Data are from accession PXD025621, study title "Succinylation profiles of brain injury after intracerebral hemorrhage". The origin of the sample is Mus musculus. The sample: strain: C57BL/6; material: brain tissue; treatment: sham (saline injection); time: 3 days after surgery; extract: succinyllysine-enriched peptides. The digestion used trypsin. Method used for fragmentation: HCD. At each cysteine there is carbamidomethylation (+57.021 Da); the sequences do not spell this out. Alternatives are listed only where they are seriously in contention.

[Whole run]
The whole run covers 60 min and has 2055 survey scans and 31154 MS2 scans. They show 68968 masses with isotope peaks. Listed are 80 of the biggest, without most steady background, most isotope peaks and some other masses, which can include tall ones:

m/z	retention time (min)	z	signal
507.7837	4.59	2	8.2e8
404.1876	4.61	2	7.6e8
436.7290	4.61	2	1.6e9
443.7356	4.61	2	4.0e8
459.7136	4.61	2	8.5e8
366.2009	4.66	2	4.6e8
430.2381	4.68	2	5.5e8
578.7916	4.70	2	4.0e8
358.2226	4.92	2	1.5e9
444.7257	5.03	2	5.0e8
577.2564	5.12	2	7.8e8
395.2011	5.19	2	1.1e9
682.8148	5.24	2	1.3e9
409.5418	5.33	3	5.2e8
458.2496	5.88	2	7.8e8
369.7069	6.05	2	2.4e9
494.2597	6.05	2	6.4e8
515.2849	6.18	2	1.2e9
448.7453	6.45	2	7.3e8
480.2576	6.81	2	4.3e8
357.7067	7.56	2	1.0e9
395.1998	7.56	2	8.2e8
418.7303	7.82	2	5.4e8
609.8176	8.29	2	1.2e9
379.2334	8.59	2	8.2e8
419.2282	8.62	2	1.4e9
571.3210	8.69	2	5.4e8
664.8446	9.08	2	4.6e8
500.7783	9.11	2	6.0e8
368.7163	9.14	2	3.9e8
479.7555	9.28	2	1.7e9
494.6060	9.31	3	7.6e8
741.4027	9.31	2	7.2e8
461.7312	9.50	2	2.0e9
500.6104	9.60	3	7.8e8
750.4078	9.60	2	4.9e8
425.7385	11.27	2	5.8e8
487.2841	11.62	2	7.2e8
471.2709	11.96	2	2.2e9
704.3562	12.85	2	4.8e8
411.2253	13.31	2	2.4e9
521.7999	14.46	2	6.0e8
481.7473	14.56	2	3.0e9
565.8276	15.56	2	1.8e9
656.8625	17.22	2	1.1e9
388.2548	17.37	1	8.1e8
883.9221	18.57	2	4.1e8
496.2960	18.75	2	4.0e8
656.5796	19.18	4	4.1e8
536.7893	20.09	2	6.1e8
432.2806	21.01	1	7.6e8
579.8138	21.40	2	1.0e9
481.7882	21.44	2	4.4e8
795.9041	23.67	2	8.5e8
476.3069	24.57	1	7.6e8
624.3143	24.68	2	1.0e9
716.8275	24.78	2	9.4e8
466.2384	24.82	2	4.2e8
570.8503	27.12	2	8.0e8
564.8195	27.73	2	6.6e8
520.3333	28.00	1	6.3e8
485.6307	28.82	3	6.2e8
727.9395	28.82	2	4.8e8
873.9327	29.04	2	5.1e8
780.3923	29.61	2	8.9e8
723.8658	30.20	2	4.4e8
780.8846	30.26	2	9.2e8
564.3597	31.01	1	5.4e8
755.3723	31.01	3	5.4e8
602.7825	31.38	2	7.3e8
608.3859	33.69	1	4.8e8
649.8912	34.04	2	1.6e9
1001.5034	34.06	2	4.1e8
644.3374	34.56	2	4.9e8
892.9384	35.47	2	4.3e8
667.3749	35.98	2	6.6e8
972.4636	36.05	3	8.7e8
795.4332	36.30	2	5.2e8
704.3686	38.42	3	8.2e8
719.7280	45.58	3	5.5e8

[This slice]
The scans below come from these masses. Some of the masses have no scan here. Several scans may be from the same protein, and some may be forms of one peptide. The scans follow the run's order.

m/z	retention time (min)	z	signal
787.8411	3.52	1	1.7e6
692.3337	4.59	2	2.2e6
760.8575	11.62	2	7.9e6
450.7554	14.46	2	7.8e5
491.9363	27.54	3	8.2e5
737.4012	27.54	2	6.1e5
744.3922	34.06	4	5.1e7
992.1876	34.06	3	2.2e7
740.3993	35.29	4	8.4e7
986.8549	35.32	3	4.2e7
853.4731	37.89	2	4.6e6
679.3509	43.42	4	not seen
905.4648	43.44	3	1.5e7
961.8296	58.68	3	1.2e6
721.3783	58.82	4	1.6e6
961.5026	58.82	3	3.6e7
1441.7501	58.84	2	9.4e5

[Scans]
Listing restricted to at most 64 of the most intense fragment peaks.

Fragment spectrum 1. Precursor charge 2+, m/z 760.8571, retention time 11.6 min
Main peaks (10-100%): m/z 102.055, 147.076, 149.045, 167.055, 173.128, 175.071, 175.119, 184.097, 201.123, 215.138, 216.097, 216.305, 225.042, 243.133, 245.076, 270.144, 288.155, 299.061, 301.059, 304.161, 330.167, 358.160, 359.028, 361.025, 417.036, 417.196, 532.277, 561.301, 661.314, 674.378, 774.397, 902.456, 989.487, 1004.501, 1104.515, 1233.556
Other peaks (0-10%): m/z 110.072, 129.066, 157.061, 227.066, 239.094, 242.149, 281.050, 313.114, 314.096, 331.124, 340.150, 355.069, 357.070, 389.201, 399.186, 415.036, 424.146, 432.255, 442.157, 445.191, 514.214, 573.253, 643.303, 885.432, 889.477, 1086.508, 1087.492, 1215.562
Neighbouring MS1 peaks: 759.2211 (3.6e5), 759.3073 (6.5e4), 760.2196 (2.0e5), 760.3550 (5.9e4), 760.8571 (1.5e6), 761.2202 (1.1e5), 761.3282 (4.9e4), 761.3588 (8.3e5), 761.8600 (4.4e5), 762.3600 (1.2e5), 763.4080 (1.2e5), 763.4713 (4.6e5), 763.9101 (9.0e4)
First choice: SSLEDSQIEK[Succinyl]ER (confidence 0.90)
From: Cytochrome b-c1 complex subunit 1, mitochondrial (Uqcrc1, Q9CZ13)
Assignments: 102.055 (immonium E), 147.076 (a_2), 157.061 (b_2-H2O), 173.128 (internal SL-CO), 175.071 (b_2), 175.119 (y_1), 201.123 (internal SL), 215.138 (internal LE-CO), 216.097 (internal SQ), 227.066 (internal ED-H2O), 242.149 (internal QI), 243.133 (internal LE), 245.076 (internal ED), 270.144 (b_3-H2O), 288.155 (b_3), 304.161 (y_2), 313.114 (internal DSQ-H2O), 330.167 (internal SLE), 331.124 (internal DSQ), 340.150 (internal EK[Succinyl]-H2O), 358.160 (internal EK[Succinyl]), 389.201 (a_4), 399.186 (b_4-H2O), 417.196 (b_4), 445.191 (internal SLED), 514.214 (b_5-H2O), 532.277 (y_3), 643.303 (y_4-H2O), 661.314 (y_4), 774.397 (y_5), 885.432 (y_6-NH3), 902.456 (y_6), 989.487 (y_7), 1086.508 (y_8-H2O), 1087.492 (y_8-NH3), 1104.515 (y_8), 1233.556 (y_9)

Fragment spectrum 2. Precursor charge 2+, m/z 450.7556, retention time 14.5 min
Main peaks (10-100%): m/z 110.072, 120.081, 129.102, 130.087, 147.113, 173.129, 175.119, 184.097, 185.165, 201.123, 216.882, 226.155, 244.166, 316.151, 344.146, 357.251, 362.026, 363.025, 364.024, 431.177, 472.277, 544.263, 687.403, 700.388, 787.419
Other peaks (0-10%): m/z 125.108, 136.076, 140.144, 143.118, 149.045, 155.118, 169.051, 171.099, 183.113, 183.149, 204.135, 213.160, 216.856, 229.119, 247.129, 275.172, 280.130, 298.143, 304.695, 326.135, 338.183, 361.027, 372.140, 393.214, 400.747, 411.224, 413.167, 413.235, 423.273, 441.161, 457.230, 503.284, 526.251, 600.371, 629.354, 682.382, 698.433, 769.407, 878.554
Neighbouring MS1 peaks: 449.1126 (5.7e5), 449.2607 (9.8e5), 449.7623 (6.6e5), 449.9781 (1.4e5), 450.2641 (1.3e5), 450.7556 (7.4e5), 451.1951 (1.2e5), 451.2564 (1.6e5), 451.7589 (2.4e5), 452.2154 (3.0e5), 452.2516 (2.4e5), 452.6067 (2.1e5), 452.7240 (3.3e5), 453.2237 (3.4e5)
First choice: LSK[Succinyl]DLPK (confidence 0.90)
From: Cytochrome b-c1 complex subunit 1, mitochondrial (Uqcrc1, Q9CZ13)
Assignments: 129.102 (y_1-H2O), 130.087 (y_1-NH3), 147.113 (y_1), 173.129 (a_2), 183.113 (b_2-H2O), 201.123 (b_2), 226.155 (y_2-H2O), 229.119 (internal DL), 244.166 (y_2), 316.151 (internal SK[Succinyl]), 344.146 (internal K[Succinyl]D), 357.251 (y_3), 411.224 (b_3-H2O), 413.167 (internal SK[Succinyl]D-H2O), 431.177 (internal SK[Succinyl]D), 457.230 (internal K[Succinyl]DL), 472.277 (y_4), 526.251 (b_4-H2O), 544.263 (b_4), 682.382 (y_5-H2O), 700.388 (y_5), 769.407 (y_6-H2O), 787.419 (y_6)

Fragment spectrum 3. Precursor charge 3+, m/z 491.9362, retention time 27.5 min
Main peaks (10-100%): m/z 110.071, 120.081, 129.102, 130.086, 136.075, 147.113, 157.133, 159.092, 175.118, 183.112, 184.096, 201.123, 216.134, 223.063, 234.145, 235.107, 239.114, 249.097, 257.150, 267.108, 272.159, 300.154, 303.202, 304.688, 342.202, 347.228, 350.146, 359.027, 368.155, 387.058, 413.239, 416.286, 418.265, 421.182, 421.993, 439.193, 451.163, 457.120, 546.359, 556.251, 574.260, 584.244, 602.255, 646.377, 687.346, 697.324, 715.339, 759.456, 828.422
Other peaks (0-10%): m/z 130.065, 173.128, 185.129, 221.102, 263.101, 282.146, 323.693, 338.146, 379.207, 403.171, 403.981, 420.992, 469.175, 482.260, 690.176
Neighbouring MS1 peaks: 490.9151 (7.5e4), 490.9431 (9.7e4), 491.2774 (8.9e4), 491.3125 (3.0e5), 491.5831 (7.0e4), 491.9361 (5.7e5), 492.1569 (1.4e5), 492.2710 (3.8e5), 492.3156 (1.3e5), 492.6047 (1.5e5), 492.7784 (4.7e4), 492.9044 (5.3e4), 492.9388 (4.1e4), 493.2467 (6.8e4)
First choice: EHTAYLIK[Succinyl]ALSK (confidence 0.99)
From: Cytochrome b-c1 complex subunit 1, mitochondrial (Uqcrc1, Q9CZ13)
Assignments: 110.071 (immonium H), 129.102 (y_1-H2O), 130.086 (y_1-NH3), 136.075 (immonium Y), 147.113 (y_1), 157.133 (internal AL-CO), 185.129 (internal AL), 201.123 (y_4-NH3 2+), 216.134 (y_2-H2O), 234.145 (y_2), 235.107 (internal AY), 239.114 (a_2), 249.097 (b_2-H2O), 267.108 (b_2), 272.159 (internal ALS), 300.154 (internal K[Succinyl]A), 323.693 (y_5 2+), 342.202 (internal IK[Succinyl]), 347.228 (y_3), 350.146 (b_3-H2O), 368.155 (b_3), 413.239 (internal IK[Succinyl]A), 418.265 (y_4), 421.182 (b_4-H2O), 439.193 (b_4), 574.260 (a_5), 584.244 (b_5-H2O), 602.255 (b_5), 646.377 (y_5), 687.346 (a_6), 697.324 (b_6-H2O), 715.339 (b_6), 759.456 (y_6), 828.422 (b_7)

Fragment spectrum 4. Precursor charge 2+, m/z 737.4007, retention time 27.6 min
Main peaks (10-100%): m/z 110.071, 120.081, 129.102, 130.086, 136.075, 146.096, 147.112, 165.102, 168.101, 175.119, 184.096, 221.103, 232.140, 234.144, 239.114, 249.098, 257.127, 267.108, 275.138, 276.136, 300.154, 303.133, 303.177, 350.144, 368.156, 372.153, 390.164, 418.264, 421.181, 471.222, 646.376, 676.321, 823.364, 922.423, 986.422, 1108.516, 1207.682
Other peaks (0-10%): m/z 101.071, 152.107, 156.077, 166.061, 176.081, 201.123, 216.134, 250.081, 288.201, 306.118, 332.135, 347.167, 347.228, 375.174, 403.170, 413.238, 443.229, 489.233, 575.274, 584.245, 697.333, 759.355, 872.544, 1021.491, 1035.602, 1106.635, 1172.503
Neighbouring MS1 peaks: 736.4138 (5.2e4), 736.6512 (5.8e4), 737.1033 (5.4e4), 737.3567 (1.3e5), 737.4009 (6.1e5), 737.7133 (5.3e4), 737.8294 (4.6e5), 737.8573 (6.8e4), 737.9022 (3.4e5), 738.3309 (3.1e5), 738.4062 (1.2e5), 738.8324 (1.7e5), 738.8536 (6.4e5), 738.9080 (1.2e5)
Same neutral mass as scan 3, at another charge and at about the same time. Shared peaks include that scan's b_2, b_3, y_1, y_2, y_3, y_4 and y_5.
First choice: EHTAYLIK[Succinyl]ALSK (confidence 0.99)
From: Cytochrome b-c1 complex subunit 1, mitochondrial (Uqcrc1, Q9CZ13)
Assignments: 110.071 (immonium H), 129.102 (y_1-H2O), 130.086 (y_1-NH3), 136.075 (immonium Y), 147.112 (y_1), 216.134 (y_2-H2O), 234.144 (y_2), 239.114 (a_2), 249.098 (b_2-H2O), 267.108 (b_2), 347.228 (y_3), 350.144 (b_3-H2O), 368.156 (b_3), 413.238 (internal IK[Succinyl]A), 418.264 (y_4), 421.181 (b_4-H2O), 584.245 (b_5-H2O), 646.376 (y_5), 697.333 (b_6-H2O), 872.544 (y_7), 1035.602 (y_8), 1106.635 (y_9), 1207.682 (y_10)

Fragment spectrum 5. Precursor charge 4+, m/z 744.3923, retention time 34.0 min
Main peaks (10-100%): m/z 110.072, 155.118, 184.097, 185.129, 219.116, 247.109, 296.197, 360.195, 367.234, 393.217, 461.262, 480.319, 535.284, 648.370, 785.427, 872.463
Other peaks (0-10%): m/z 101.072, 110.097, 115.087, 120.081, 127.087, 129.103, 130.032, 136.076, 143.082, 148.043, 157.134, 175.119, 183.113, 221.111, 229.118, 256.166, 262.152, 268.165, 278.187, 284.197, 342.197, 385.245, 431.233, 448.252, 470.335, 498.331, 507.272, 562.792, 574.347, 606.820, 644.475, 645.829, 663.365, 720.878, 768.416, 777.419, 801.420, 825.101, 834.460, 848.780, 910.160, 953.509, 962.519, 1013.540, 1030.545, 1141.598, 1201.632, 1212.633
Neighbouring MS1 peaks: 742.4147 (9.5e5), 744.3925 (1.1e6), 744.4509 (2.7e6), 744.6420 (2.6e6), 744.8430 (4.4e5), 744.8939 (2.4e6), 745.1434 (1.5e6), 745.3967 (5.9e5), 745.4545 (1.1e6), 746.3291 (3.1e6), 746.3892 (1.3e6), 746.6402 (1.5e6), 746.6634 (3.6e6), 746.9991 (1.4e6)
First choice: M[Oxidation]VLAAAGGVEHQQLLDLAQK[Succinyl]HLSSVSR (confidence 0.99)
From: Cytochrome b-c1 complex subunit 1, mitochondrial (Uqcrc1, Q9CZ13)
Assignments: 101.072 (immonium Q), 110.072 (immonium H), 115.087 (internal AA-CO), 143.082 (internal AA), 157.134 (internal LA-CO), 175.119 (y_1), 183.113 (b_2-CH4SO), 185.129 (internal LA), 219.116 (a_2), 229.118 (internal VE), 247.109 (b_2), 256.166 (internal LAA), 262.152 (y_2), 284.197 (internal VLA), 296.197 (b_3-CH4SO), 360.195 (b_3), 367.234 (b_4-CH4SO), 393.217 (y_7 2+), 431.233 (b_4), 448.252 (y_4), 507.272 (y_8 2+), 535.284 (y_5), 562.792 (y_9-NH3 2+), 606.820 (y_10 2+), 648.370 (y_6), 663.365 (y_11 2+), 720.878 (y_12 2+), 768.416 (b_9-H2O), 777.419 (y_13 2+), 785.427 (y_7), 801.420 (y_21 3+), 825.101 (y_22 3+), 848.780 (y_23 3+), 872.463 (y_24 3+), 910.160 (y_25 3+), 953.509 (y_16-NH3 2+), 1013.540 (y_8), 1030.545 (y_17 2+), 1141.598 (y_9), 1201.632 (y_21 2+), 1212.633 (y_10)

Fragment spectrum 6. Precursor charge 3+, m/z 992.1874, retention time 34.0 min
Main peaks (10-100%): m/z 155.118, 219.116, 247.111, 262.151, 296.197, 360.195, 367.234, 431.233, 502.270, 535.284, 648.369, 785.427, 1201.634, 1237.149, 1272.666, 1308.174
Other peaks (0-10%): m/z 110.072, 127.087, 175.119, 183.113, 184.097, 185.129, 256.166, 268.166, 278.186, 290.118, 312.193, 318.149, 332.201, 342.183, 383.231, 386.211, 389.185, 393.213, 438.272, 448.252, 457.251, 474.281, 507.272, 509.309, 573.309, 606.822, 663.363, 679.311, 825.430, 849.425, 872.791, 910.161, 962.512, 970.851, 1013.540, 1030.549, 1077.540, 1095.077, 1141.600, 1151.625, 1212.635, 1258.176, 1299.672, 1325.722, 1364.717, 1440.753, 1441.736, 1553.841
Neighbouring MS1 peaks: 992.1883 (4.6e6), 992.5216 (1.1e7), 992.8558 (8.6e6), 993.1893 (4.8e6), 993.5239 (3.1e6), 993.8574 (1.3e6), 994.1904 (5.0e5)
Same neutral mass as scan 5, at another charge and at about the same time. Shared peaks include scan 5's y_8, y_8 2+, y_9, y_10, y_10 2+, y_11 2+, y_17 2+ and y_21 2+.
First choice: M[Oxidation]VLAAAGGVEHQQLLDLAQK[Succinyl]HLSSVSR (confidence 0.99)
From: Cytochrome b-c1 complex subunit 1, mitochondrial (Uqcrc1, Q9CZ13)
Assignments: 110.072 (immonium H), 175.119 (y_1), 183.113 (b_2-CH4SO), 185.129 (internal LA), 219.116 (a_2), 247.111 (b_2), 256.166 (internal LAA), 262.151 (y_2), 296.197 (b_3-CH4SO), 332.201 (a_3), 342.183 (b_3-H2O), 360.195 (b_3), 367.234 (b_4-CH4SO), 431.233 (b_4), 438.272 (b_5-CH4SO), 448.252 (y_4), 502.270 (b_5), 507.272 (y_8 2+), 509.309 (b_6-CH4SO), 535.284 (y_5), 573.309 (b_6), 606.822 (y_10 2+), 648.369 (y_6), 663.363 (y_11 2+), 785.427 (y_7), 970.851 (p-CH4SO 3+), 1013.540 (y_8), 1030.549 (y_17 2+), 1095.077 (y_18 2+), 1141.600 (y_9), 1201.634 (y_21 2+), 1212.635 (y_10), 1237.149 (y_22 2+), 1272.666 (y_23 2+), 1299.672 (y_24-NH3 2+), 1308.174 (y_24 2+), 1325.722 (y_11), 1364.717 (y_25 2+), 1440.753 (y_12), 1553.841 (y_13)

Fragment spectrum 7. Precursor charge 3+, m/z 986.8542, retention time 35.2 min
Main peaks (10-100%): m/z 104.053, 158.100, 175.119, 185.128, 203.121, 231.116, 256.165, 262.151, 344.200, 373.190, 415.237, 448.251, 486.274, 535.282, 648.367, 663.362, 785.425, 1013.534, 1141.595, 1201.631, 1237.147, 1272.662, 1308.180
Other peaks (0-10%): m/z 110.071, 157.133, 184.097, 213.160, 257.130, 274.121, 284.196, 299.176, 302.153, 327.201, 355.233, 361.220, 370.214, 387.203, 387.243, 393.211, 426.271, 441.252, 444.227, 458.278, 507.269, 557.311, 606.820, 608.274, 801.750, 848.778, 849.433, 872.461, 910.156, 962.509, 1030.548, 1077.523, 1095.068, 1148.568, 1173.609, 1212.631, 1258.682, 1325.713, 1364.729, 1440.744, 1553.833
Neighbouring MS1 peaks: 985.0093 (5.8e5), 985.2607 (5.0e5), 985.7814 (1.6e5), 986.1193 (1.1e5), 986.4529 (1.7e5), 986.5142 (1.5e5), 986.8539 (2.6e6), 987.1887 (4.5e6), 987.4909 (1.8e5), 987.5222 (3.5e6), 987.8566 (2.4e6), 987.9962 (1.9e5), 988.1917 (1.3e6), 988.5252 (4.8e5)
Against scan 5, this peptide measures about 16.00 Da lighter. The peaks in common include that scan's y_9, y_10, y_10 2+, y_11 2+, y_17 2+, y_21 2+, y_24 3+ and y_25 3+. Moved by the same mass: scan 5's b_2 to 231.116, b_3 to 344.200, b_4 to 415.237.
First choice: MVLAAAGGVEHQQLLDLAQK[Succinyl]HLSSVSR (confidence 0.99)
From: Cytochrome b-c1 complex subunit 1, mitochondrial (Uqcrc1, Q9CZ13)
Assignments: 104.053 (immonium M), 110.071 (immonium H), 157.133 (internal LA-CO), 175.119 (y_1), 185.128 (internal LA), 203.121 (a_2), 213.160 (internal VL), 231.116 (b_2), 256.165 (internal LAA), 262.151 (y_2), 284.196 (internal VLA), 327.201 (internal LAAA), 344.200 (b_3), 355.233 (internal QLL), 361.220 (y_3), 387.243 (a_4), 415.237 (b_4), 448.251 (y_4), 458.278 (a_5), 486.274 (b_5), 507.269 (y_8 2+), 535.282 (y_5), 557.311 (b_6), 606.820 (y_10 2+), 648.367 (y_6), 663.362 (y_11 2+), 785.425 (y_7), 872.461 (y_24 3+), 910.156 (y_25 3+), 1013.534 (y_8), 1030.548 (y_17 2+), 1095.068 (y_18 2+), 1141.595 (y_9), 1201.631 (y_21 2+), 1212.631 (y_10), 1237.147 (y_22 2+), 1272.662 (y_23 2+), 1308.180 (y_24 2+), 1325.713 (y_11), 1364.729 (y_25 2+), 1440.744 (y_12), 1553.833 (y_13)

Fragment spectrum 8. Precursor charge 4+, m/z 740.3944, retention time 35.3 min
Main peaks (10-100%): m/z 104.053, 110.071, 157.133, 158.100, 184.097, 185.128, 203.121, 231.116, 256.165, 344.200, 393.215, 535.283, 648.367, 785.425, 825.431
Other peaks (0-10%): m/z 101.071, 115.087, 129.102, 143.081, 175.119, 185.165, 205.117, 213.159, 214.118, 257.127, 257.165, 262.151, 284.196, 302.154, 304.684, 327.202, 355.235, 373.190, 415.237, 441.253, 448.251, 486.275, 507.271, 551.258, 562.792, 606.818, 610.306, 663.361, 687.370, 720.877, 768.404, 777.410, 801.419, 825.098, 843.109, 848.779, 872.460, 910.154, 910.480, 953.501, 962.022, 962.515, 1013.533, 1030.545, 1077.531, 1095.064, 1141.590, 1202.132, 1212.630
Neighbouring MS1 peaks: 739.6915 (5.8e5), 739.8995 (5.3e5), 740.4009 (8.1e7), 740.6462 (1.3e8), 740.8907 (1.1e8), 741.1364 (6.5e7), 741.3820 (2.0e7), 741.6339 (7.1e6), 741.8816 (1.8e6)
The same neutral mass as scan 7, in a different charge state and at about the same time. Shared peaks include that scan's y_9, y_10, y_10 2+, y_11 2+, y_17 2+, y_18 2+, y_24 3+ and y_25 3+.
First choice: MVLAAAGGVEHQQLLDLAQK[Succinyl]HLSSVSR (confidence 0.99)
From: Cytochrome b-c1 complex subunit 1, mitochondrial (Uqcrc1, Q9CZ13)
Assignments: 101.071 (immonium Q), 104.053 (immonium M), 110.071 (immonium H), 115.087 (internal AA-CO), 143.081 (internal AA), 157.133 (internal LA-CO), 175.119 (y_1), 185.128 (internal LA), 185.165 (internal VL-CO), 203.121 (a_2), 213.159 (internal VL), 214.118 (internal AAA), 231.116 (b_2), 256.165 (internal LAA), 262.151 (y_2), 284.196 (internal VLA), 327.202 (internal LAAA), 344.200 (b_3), 355.235 (internal QLL), 393.215 (y_7 2+), 415.237 (b_4), 448.251 (y_4), 486.275 (b_5), 507.271 (y_8 2+), 535.283 (y_5), 562.792 (y_9-NH3 2+), 606.818 (y_10 2+), 648.367 (y_6), 663.361 (y_11 2+), 687.370 (y_17 3+), 720.877 (y_12 2+), 768.404 (y_7-NH3), 777.410 (y_13 2+), 785.425 (y_7), 801.419 (y_21 3+), 825.098 (y_22 3+), 825.431 (y_22 3+ 13C), 848.779 (y_23 3+), 872.460 (y_24 3+), 910.154 (y_25 3+), 953.501 (y_16-NH3 2+), 962.022 (y_16 2+), 962.515 (y_16 2+ 13C), 1013.533 (y_8), 1030.545 (y_17 2+), 1095.064 (y_18 2+), 1141.590 (y_9), 1212.630 (y_10)

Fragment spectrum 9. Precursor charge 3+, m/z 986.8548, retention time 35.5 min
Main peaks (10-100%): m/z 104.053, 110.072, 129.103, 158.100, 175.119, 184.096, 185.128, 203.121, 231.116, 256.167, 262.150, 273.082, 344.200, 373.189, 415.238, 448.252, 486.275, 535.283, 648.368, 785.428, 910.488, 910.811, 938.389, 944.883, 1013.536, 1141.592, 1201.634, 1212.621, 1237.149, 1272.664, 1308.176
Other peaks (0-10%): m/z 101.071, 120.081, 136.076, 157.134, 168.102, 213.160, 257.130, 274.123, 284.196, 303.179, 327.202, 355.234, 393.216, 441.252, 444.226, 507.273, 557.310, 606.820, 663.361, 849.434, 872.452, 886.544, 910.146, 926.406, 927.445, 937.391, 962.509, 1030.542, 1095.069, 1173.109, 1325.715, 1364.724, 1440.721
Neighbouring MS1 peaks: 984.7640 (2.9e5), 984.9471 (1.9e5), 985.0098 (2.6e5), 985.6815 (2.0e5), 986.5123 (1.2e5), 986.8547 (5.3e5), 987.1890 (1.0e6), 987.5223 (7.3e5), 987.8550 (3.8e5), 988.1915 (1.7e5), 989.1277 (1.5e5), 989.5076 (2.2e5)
Same precursor as scan 7 and at about the same time. Recurring here: that scan's y_18 2+, y_21 2+, y_22 2+, y_23 2+, y_24 2+, y_24 3+, y_25 2+ and y_25 3+.
First choice: MVLAAAGGVEHQQLLDLAQK[Succinyl]HLSSVSR (confidence 0.99)
From: Cytochrome b-c1 complex subunit 1, mitochondrial (Uqcrc1, Q9CZ13)
Assignments: 101.071 (immonium Q), 104.053 (immonium M), 110.072 (immonium H), 157.134 (internal LA-CO), 175.119 (y_1), 185.128 (internal LA), 203.121 (a_2), 213.160 (internal VL), 231.116 (b_2), 256.167 (internal LAA), 262.150 (y_2), 284.196 (internal VLA), 327.202 (internal LAAA), 344.200 (b_3), 355.234 (internal QLL), 393.216 (y_7 2+), 415.238 (b_4), 448.252 (y_4), 486.275 (b_5), 507.273 (y_8 2+), 535.283 (y_5), 557.310 (b_6), 606.820 (y_10 2+), 648.368 (y_6), 663.361 (y_11 2+), 785.428 (y_7), 872.452 (y_24 3+), 910.146 (y_25 3+), 910.488 (y_25 3+ 13C), 1013.536 (y_8), 1030.542 (y_17 2+), 1095.069 (y_18 2+), 1141.592 (y_9), 1173.109 (y_20 2+), 1201.634 (y_21 2+), 1212.621 (y_10), 1237.149 (y_22 2+), 1272.664 (y_23 2+), 1308.176 (y_24 2+), 1325.715 (y_11), 1364.724 (y_25 2+)

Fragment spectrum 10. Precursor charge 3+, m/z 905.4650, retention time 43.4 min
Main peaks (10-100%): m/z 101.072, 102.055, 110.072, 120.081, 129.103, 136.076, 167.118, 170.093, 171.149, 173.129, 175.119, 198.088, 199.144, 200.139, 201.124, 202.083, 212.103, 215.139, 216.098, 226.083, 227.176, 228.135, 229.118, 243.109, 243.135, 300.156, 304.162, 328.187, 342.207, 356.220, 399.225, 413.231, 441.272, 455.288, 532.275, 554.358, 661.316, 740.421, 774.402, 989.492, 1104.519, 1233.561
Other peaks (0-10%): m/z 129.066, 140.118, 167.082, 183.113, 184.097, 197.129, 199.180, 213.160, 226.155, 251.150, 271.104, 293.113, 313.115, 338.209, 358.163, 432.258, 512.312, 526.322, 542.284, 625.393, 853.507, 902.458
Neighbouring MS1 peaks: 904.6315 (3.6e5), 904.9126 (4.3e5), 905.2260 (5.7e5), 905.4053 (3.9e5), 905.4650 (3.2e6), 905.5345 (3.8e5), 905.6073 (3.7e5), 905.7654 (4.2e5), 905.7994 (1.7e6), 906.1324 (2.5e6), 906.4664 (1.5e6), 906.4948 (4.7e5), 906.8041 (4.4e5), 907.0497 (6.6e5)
Relative to scan 1, the neutral mass is about 1193.67 Da heavier. The peaks in common include that scan's y_2, y_3, y_4, y_5, y_6, y_7, y_8 and y_9.
First choice: VVELLADIVQNSSLEDSQIEK[Succinyl]ER (confidence 0.99)
From: Cytochrome b-c1 complex subunit 1, mitochondrial (Uqcrc1, Q9CZ13)
Assignments: 101.072 (immonium Q), 102.055 (immonium E), 171.149 (a_2), 173.129 (internal SL-CO), 175.119 (y_1), 183.113 (internal SL-H2O), 198.088 (internal SQ-H2O), 199.144 (b_2), 199.180 (internal LL-CO), 200.139 (internal VQ-CO), 201.124 (internal SL), 202.083 (internal NS), 213.160 (internal IV), 215.139 (internal EL-CO), 216.098 (internal SQ), 227.176 (internal LL), 228.135 (internal VQ), 229.118 (internal VE), 243.109 (internal QN), 243.135 (internal EL), 300.156 (internal LAD), 304.162 (y_2), 328.187 (b_3), 338.209 (internal ELL-H2O), 356.220 (internal ELL), 358.163 (internal EK[Succinyl]), 399.225 (internal ADIV), 441.272 (b_4), 455.288 (internal VELL), 532.275 (y_3), 554.358 (b_5), 625.393 (b_6), 661.316 (y_4), 740.421 (b_7), 774.402 (y_5), 853.507 (b_8), 902.458 (y_6), 989.492 (y_7), 1104.519 (y_8), 1233.561 (y_9)

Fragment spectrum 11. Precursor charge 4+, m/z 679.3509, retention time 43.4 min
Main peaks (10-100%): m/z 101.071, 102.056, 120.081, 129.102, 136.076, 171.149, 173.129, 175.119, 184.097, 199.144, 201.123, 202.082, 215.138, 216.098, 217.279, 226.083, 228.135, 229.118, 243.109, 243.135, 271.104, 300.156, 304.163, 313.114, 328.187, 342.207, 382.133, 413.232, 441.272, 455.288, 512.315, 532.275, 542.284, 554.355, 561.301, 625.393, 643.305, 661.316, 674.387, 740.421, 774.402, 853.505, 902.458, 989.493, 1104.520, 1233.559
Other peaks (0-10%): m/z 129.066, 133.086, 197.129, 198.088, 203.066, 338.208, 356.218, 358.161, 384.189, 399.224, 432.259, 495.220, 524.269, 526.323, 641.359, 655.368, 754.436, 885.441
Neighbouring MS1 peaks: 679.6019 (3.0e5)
The same neutral mass as scan 10, in a different charge state and at about the same time. The peaks in common include scan 10's y_2, y_3, y_4, y_5, y_6, y_7, y_8 and y_9.
First choice: VVELLADIVQNSSLEDSQIEK[Succinyl]ER (confidence 0.99)
From: Cytochrome b-c1 complex subunit 1, mitochondrial (Uqcrc1, Q9CZ13)
Assignments: 101.071 (immonium Q), 102.056 (immonium E), 171.149 (a_2), 173.129 (internal SL-CO), 175.119 (y_1), 198.088 (internal SQ-H2O), 199.144 (b_2), 201.123 (internal SL), 202.082 (internal NS), 203.066 (internal DS), 215.138 (internal EL-CO), 216.098 (internal SQ), 228.135 (internal VQ), 229.118 (internal VE), 243.109 (internal QN), 243.135 (internal EL), 300.156 (internal LAD), 304.163 (y_2), 328.187 (b_3), 338.208 (internal ELL-H2O), 356.218 (internal ELL), 358.161 (internal EK[Succinyl]), 399.224 (internal ADIV), 441.272 (b_4), 455.288 (internal VELL), 532.275 (y_3), 554.355 (b_5), 625.393 (b_6), 643.305 (y_4-H2O), 661.316 (y_4), 740.421 (b_7), 774.402 (y_5), 853.505 (b_8), 902.458 (y_6), 989.493 (y_7), 1104.520 (y_8), 1233.559 (y_9)

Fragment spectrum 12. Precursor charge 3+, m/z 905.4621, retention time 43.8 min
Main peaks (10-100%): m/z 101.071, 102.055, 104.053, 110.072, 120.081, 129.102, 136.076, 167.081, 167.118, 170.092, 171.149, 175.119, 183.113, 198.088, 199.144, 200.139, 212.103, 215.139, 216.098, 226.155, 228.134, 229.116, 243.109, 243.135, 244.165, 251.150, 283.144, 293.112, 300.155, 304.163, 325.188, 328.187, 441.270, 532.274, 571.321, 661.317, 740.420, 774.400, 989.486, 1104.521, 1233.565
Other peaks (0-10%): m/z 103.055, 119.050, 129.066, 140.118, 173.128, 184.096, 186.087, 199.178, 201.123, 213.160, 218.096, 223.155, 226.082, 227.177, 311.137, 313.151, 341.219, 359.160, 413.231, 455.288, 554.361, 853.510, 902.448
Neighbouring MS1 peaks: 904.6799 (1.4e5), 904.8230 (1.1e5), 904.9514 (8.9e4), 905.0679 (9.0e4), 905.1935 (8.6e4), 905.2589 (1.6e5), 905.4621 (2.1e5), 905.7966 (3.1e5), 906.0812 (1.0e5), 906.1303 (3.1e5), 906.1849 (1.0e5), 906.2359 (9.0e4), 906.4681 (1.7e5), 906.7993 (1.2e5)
The same precursor as scan 10 and at about the same time. Shared peaks include that scan's y_2, y_3, y_4, y_5, y_6, y_7, y_8 and y_9.
First choice: VVELLADIVQNSSLEDSQIEK[Succinyl]ER (confidence 0.99)
From: Cytochrome b-c1 complex subunit 1, mitochondrial (Uqcrc1, Q9CZ13)
Assignments: 101.071 (immonium Q), 102.055 (immonium E), 171.149 (a_2), 175.119 (y_1), 199.144 (b_2), 300.155 (internal LAD), 304.163 (y_2), 328.187 (b_3), 341.219 (internal IVQ), 441.270 (b_4), 455.288 (internal VELL), 532.274 (y_3), 554.361 (b_5), 661.317 (y_4), 740.420 (b_7), 774.400 (y_5), 853.510 (b_8), 902.448 (y_6), 989.486 (y_7), 1104.521 (y_8), 1233.565 (y_9)

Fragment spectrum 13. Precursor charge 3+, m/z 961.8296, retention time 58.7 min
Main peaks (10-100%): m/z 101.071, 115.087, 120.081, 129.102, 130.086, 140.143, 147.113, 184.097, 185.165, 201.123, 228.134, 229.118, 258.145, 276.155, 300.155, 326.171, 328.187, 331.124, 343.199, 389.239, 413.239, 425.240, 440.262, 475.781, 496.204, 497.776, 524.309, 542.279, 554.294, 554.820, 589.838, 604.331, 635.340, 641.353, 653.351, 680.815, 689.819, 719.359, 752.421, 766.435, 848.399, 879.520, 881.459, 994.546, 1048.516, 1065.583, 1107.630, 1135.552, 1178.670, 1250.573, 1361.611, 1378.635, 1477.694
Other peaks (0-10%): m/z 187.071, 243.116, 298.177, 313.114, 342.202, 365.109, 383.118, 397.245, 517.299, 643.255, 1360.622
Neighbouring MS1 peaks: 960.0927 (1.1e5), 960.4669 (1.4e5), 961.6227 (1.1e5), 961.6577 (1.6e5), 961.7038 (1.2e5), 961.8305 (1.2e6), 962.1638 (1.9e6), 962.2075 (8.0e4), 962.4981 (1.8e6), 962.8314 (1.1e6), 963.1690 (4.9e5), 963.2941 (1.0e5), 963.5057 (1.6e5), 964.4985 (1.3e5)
First choice: DLPK[Succinyl]VVELLADIVQN[Deamidated]SSLEDSQIEK (confidence 0.90)
From: Cytochrome b-c1 complex subunit 1, mitochondrial (Uqcrc1, Q9CZ13)
Assignments: 101.071 (immonium Q), 129.102 (y_1-H2O), 130.086 (y_1-NH3), 147.113 (y_1), 187.071 (internal AD), 201.123 (a_2), 228.134 (internal VQ), 229.118 (b_2), 258.145 (y_2-H2O), 276.155 (y_2), 298.177 (a_3), 300.155 (internal LAD), 313.114 (internal QN[Deamidated]S-H2O), 326.171 (b_3), 328.187 (internal K[Succinyl]V), 331.124 (internal QN[Deamidated]S), 342.202 (internal VEL), 389.239 (y_3), 413.239 (internal LLAD), 425.240 (internal PK[Succinyl]V), 497.776 (b_8 2+), 517.299 (y_4), 524.309 (internal PK[Succinyl]VV), 589.838 (b_10 2+), 604.331 (y_5), 635.340 (b_5-H2O), 653.351 (b_5), 680.815 (y_12-H2O 2+), 689.819 (y_12 2+), 719.359 (y_6), 752.421 (b_6), 766.435 (internal PK[Succinyl]VVEL), 848.399 (y_7), 881.459 (b_7), 994.546 (b_8), 1048.516 (y_9), 1107.630 (b_9), 1135.552 (y_10), 1178.670 (b_10), 1250.573 (y_11), 1360.622 (y_12-H2O), 1361.611 (y_12-NH3), 1378.635 (y_12), 1477.694 (y_13)

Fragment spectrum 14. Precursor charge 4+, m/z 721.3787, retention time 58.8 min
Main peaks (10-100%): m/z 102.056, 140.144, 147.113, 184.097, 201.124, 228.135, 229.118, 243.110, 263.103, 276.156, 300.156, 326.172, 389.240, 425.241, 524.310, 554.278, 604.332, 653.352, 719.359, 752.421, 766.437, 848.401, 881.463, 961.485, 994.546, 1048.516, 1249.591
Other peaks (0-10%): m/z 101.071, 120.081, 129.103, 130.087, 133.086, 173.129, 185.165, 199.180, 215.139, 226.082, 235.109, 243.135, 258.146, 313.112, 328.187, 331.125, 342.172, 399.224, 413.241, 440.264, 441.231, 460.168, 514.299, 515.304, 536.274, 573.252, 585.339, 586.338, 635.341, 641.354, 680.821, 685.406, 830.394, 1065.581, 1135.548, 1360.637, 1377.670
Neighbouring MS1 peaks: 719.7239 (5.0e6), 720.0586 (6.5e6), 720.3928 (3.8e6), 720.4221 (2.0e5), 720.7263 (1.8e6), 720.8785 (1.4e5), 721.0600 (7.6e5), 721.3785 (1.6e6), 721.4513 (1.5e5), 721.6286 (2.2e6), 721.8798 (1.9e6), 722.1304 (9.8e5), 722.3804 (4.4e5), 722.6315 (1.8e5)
Relative to scan 13, this peptide measures about 0.98 Da lighter. The peaks in common include that scan's y_1, y_2, y_3, y_5, y_6, y_7, y_9 and y_10. Moved by the same mass: that scan's y_11 to 1249.591.
First choice: DLPK[Succinyl]VVELLADIVQNSSLEDSQIEK (confidence 0.99)
From: Cytochrome b-c1 complex subunit 1, mitochondrial (Uqcrc1, Q9CZ13)
Assignments: 101.071 (immonium Q), 102.056 (immonium E), 129.103 (y_1-H2O), 130.087 (y_1-NH3), 147.113 (y_1), 201.124 (a_2), 215.139 (internal EL-CO), 228.135 (internal VQ), 229.118 (b_2), 243.110 (internal QN), 243.135 (internal EL), 258.146 (y_2-H2O), 276.156 (y_2), 300.156 (internal LAD), 326.172 (b_3), 328.187 (internal K[Succinyl]V), 331.125 (internal DSQ), 389.240 (y_3), 399.224 (internal ADIV), 413.241 (internal LLAD), 425.241 (internal PK[Succinyl]V), 441.231 (b_7 2+), 460.168 (internal EDSQ), 524.310 (internal PK[Succinyl]VV), 536.274 (b_4-H2O), 554.278 (b_4), 604.332 (y_5), 635.341 (b_5-H2O), 653.352 (b_5), 680.821 (y_12-NH3 2+), 719.359 (y_6), 752.421 (b_6), 766.437 (internal PK[Succinyl]VVEL), 830.394 (y_7-H2O), 848.401 (y_7), 881.463 (b_7), 961.485 (y_8), 994.546 (b_8), 1048.516 (y_9), 1135.548 (y_10), 1249.591 (y_11)

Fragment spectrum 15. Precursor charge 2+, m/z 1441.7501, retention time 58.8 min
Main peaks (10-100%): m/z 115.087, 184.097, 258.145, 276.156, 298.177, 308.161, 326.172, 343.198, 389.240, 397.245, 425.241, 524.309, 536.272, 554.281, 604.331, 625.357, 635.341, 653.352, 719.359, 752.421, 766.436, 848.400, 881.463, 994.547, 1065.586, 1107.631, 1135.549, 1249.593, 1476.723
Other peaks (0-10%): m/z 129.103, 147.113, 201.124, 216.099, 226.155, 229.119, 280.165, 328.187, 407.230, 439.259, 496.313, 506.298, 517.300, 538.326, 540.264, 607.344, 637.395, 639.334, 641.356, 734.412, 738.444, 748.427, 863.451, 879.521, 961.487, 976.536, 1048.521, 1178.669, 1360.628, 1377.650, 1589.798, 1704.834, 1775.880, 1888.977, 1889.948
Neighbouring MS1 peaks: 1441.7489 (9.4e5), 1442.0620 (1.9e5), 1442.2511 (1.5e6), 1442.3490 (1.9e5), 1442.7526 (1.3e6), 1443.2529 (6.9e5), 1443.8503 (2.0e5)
The same neutral mass as scan 14, at another charge and at about the same time. The peaks in common include scan 14's y_3, y_5, y_6, y_7, y_8, y_9, y_10 and y_11.
First choice: DLPK[Succinyl]VVELLADIVQNSSLEDSQIEK (confidence 0.99)
From: Cytochrome b-c1 complex subunit 1, mitochondrial (Uqcrc1, Q9CZ13)
Assignments: 129.103 (y_1-H2O), 147.113 (y_1), 201.124 (a_2), 216.099 (internal SQ), 229.119 (b_2), 258.145 (y_2-H2O), 276.156 (y_2), 298.177 (a_3), 308.161 (b_3-H2O), 326.172 (b_3), 328.187 (internal K[Succinyl]V), 389.240 (y_3), 425.241 (internal PK[Succinyl]V), 439.259 (internal LPK[Succinyl]), 517.300 (y_4), 524.309 (internal PK[Succinyl]VV), 536.272 (b_4-H2O), 538.326 (internal LPK[Succinyl]V), 554.281 (b_4), 604.331 (y_5), 625.357 (a_5), 635.341 (b_5-H2O), 653.352 (b_5), 719.359 (y_6), 734.412 (b_6-H2O), 752.421 (b_6), 766.436 (internal PK[Succinyl]VVEL), 848.400 (y_7), 863.451 (b_7-H2O), 881.463 (b_7), 961.487 (y_8), 976.536 (b_8-H2O), 994.547 (b_8), 1048.521 (y_9), 1107.631 (b_9), 1135.549 (y_10), 1178.669 (b_10), 1249.593 (y_11), 1360.628 (y_12-NH3), 1377.650 (y_12), 1476.723 (y_13), 1589.798 (y_14), 1704.834 (y_15), 1775.880 (y_16)

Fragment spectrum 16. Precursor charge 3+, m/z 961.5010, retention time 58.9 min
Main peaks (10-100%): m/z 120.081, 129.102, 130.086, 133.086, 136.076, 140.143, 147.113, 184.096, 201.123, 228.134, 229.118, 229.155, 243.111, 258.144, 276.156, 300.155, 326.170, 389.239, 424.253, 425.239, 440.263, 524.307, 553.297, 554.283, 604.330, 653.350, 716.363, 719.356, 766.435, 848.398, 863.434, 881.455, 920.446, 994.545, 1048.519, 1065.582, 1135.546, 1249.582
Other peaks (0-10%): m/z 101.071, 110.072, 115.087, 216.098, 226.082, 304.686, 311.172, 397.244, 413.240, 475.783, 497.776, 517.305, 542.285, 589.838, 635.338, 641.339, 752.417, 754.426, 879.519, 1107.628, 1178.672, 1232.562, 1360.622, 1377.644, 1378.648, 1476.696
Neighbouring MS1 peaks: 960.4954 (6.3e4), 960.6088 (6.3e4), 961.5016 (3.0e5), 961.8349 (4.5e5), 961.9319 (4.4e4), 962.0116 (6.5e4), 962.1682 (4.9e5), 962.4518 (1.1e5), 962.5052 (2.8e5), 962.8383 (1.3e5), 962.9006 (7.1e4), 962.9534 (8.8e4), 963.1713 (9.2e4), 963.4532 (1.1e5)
The same neutral mass as scan 15, in a different charge state and at about the same time. Shared peaks include scan 15's y_3, y_5, y_6, y_7, y_9, y_10, y_11 and y_12.
First choice: DLPK[Succinyl]VVELLADIVQNSSLEDSQIEK (confidence 0.99)
From: Cytochrome b-c1 complex subunit 1, mitochondrial (Uqcrc1, Q9CZ13)
Assignments: 101.071 (immonium Q), 129.102 (y_1-H2O), 130.086 (y_1-NH3), 147.113 (y_1), 201.123 (a_2), 216.098 (internal SQ), 228.134 (internal VQ), 229.118 (b_2), 243.111 (internal QN), 258.144 (y_2-H2O), 276.156 (y_2), 300.155 (internal LAD), 326.170 (b_3), 389.239 (y_3), 413.240 (internal LLAD), 425.239 (internal PK[Succinyl]V), 497.776 (b_8 2+), 524.307 (internal PK[Succinyl]VV), 554.283 (b_4), 589.838 (b_10 2+), 604.330 (y_5), 635.338 (b_5-H2O), 653.350 (b_5), 719.356 (y_6), 752.417 (b_6), 766.435 (internal PK[Succinyl]VVEL), 848.398 (y_7), 881.455 (b_7), 994.545 (b_8), 1048.519 (y_9), 1107.628 (b_9), 1135.546 (y_10), 1178.672 (b_10), 1232.562 (y_11-NH3), 1249.582 (y_11), 1360.622 (y_12-NH3), 1377.644 (y_12), 1378.648 (y_12 13C)

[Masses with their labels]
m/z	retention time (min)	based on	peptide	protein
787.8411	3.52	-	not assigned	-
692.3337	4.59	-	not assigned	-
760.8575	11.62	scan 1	SSLEDSQIEK[Succinyl]ER	Uqcrc1
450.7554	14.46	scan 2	LSK[Succinyl]DLPK	Uqcrc1
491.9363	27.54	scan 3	EHTAYLIK[Succinyl]ALSK	Uqcrc1
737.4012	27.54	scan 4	EHTAYLIK[Succinyl]ALSK	Uqcrc1
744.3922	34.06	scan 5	M[Oxidation]VLAAAGGVEHQQLLDLAQK[Succinyl]HLSSVSR	Uqcrc1
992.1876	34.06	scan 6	M[Oxidation]VLAAAGGVEHQQLLDLAQK[Succinyl]HLSSVSR	Uqcrc1
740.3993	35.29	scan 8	MVLAAAGGVEHQQLLDLAQK[Succinyl]HLSSVSR	Uqcrc1
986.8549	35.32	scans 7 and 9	MVLAAAGGVEHQQLLDLAQK[Succinyl]HLSSVSR	Uqcrc1
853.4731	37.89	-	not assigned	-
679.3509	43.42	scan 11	VVELLADIVQNSSLEDSQIEK[Succinyl]ER	Uqcrc1
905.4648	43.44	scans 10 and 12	VVELLADIVQNSSLEDSQIEK[Succinyl]ER	Uqcrc1
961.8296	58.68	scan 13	DLPK[Succinyl]VVELLADIVQN[Deamidated]SSLEDSQIEK	Uqcrc1
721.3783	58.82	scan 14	DLPK[Succinyl]VVELLADIVQNSSLEDSQIEK	Uqcrc1
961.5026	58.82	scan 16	DLPK[Succinyl]VVELLADIVQNSSLEDSQIEK	Uqcrc1
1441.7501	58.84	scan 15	DLPK[Succinyl]VVELLADIVQNSSLEDSQIEK	Uqcrc1

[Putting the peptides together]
- Scans 1, 2, 3, 4, 5, 6, 7, 8, 9, 10, 11, 12, 13, 14, 15 and 16: 6 peptides of Cytochrome b-c1 complex subunit 1, mitochondrial (Uqcrc1, Q9CZ13). These scans cover residues 127-165 and 229-255 of its 480 residues.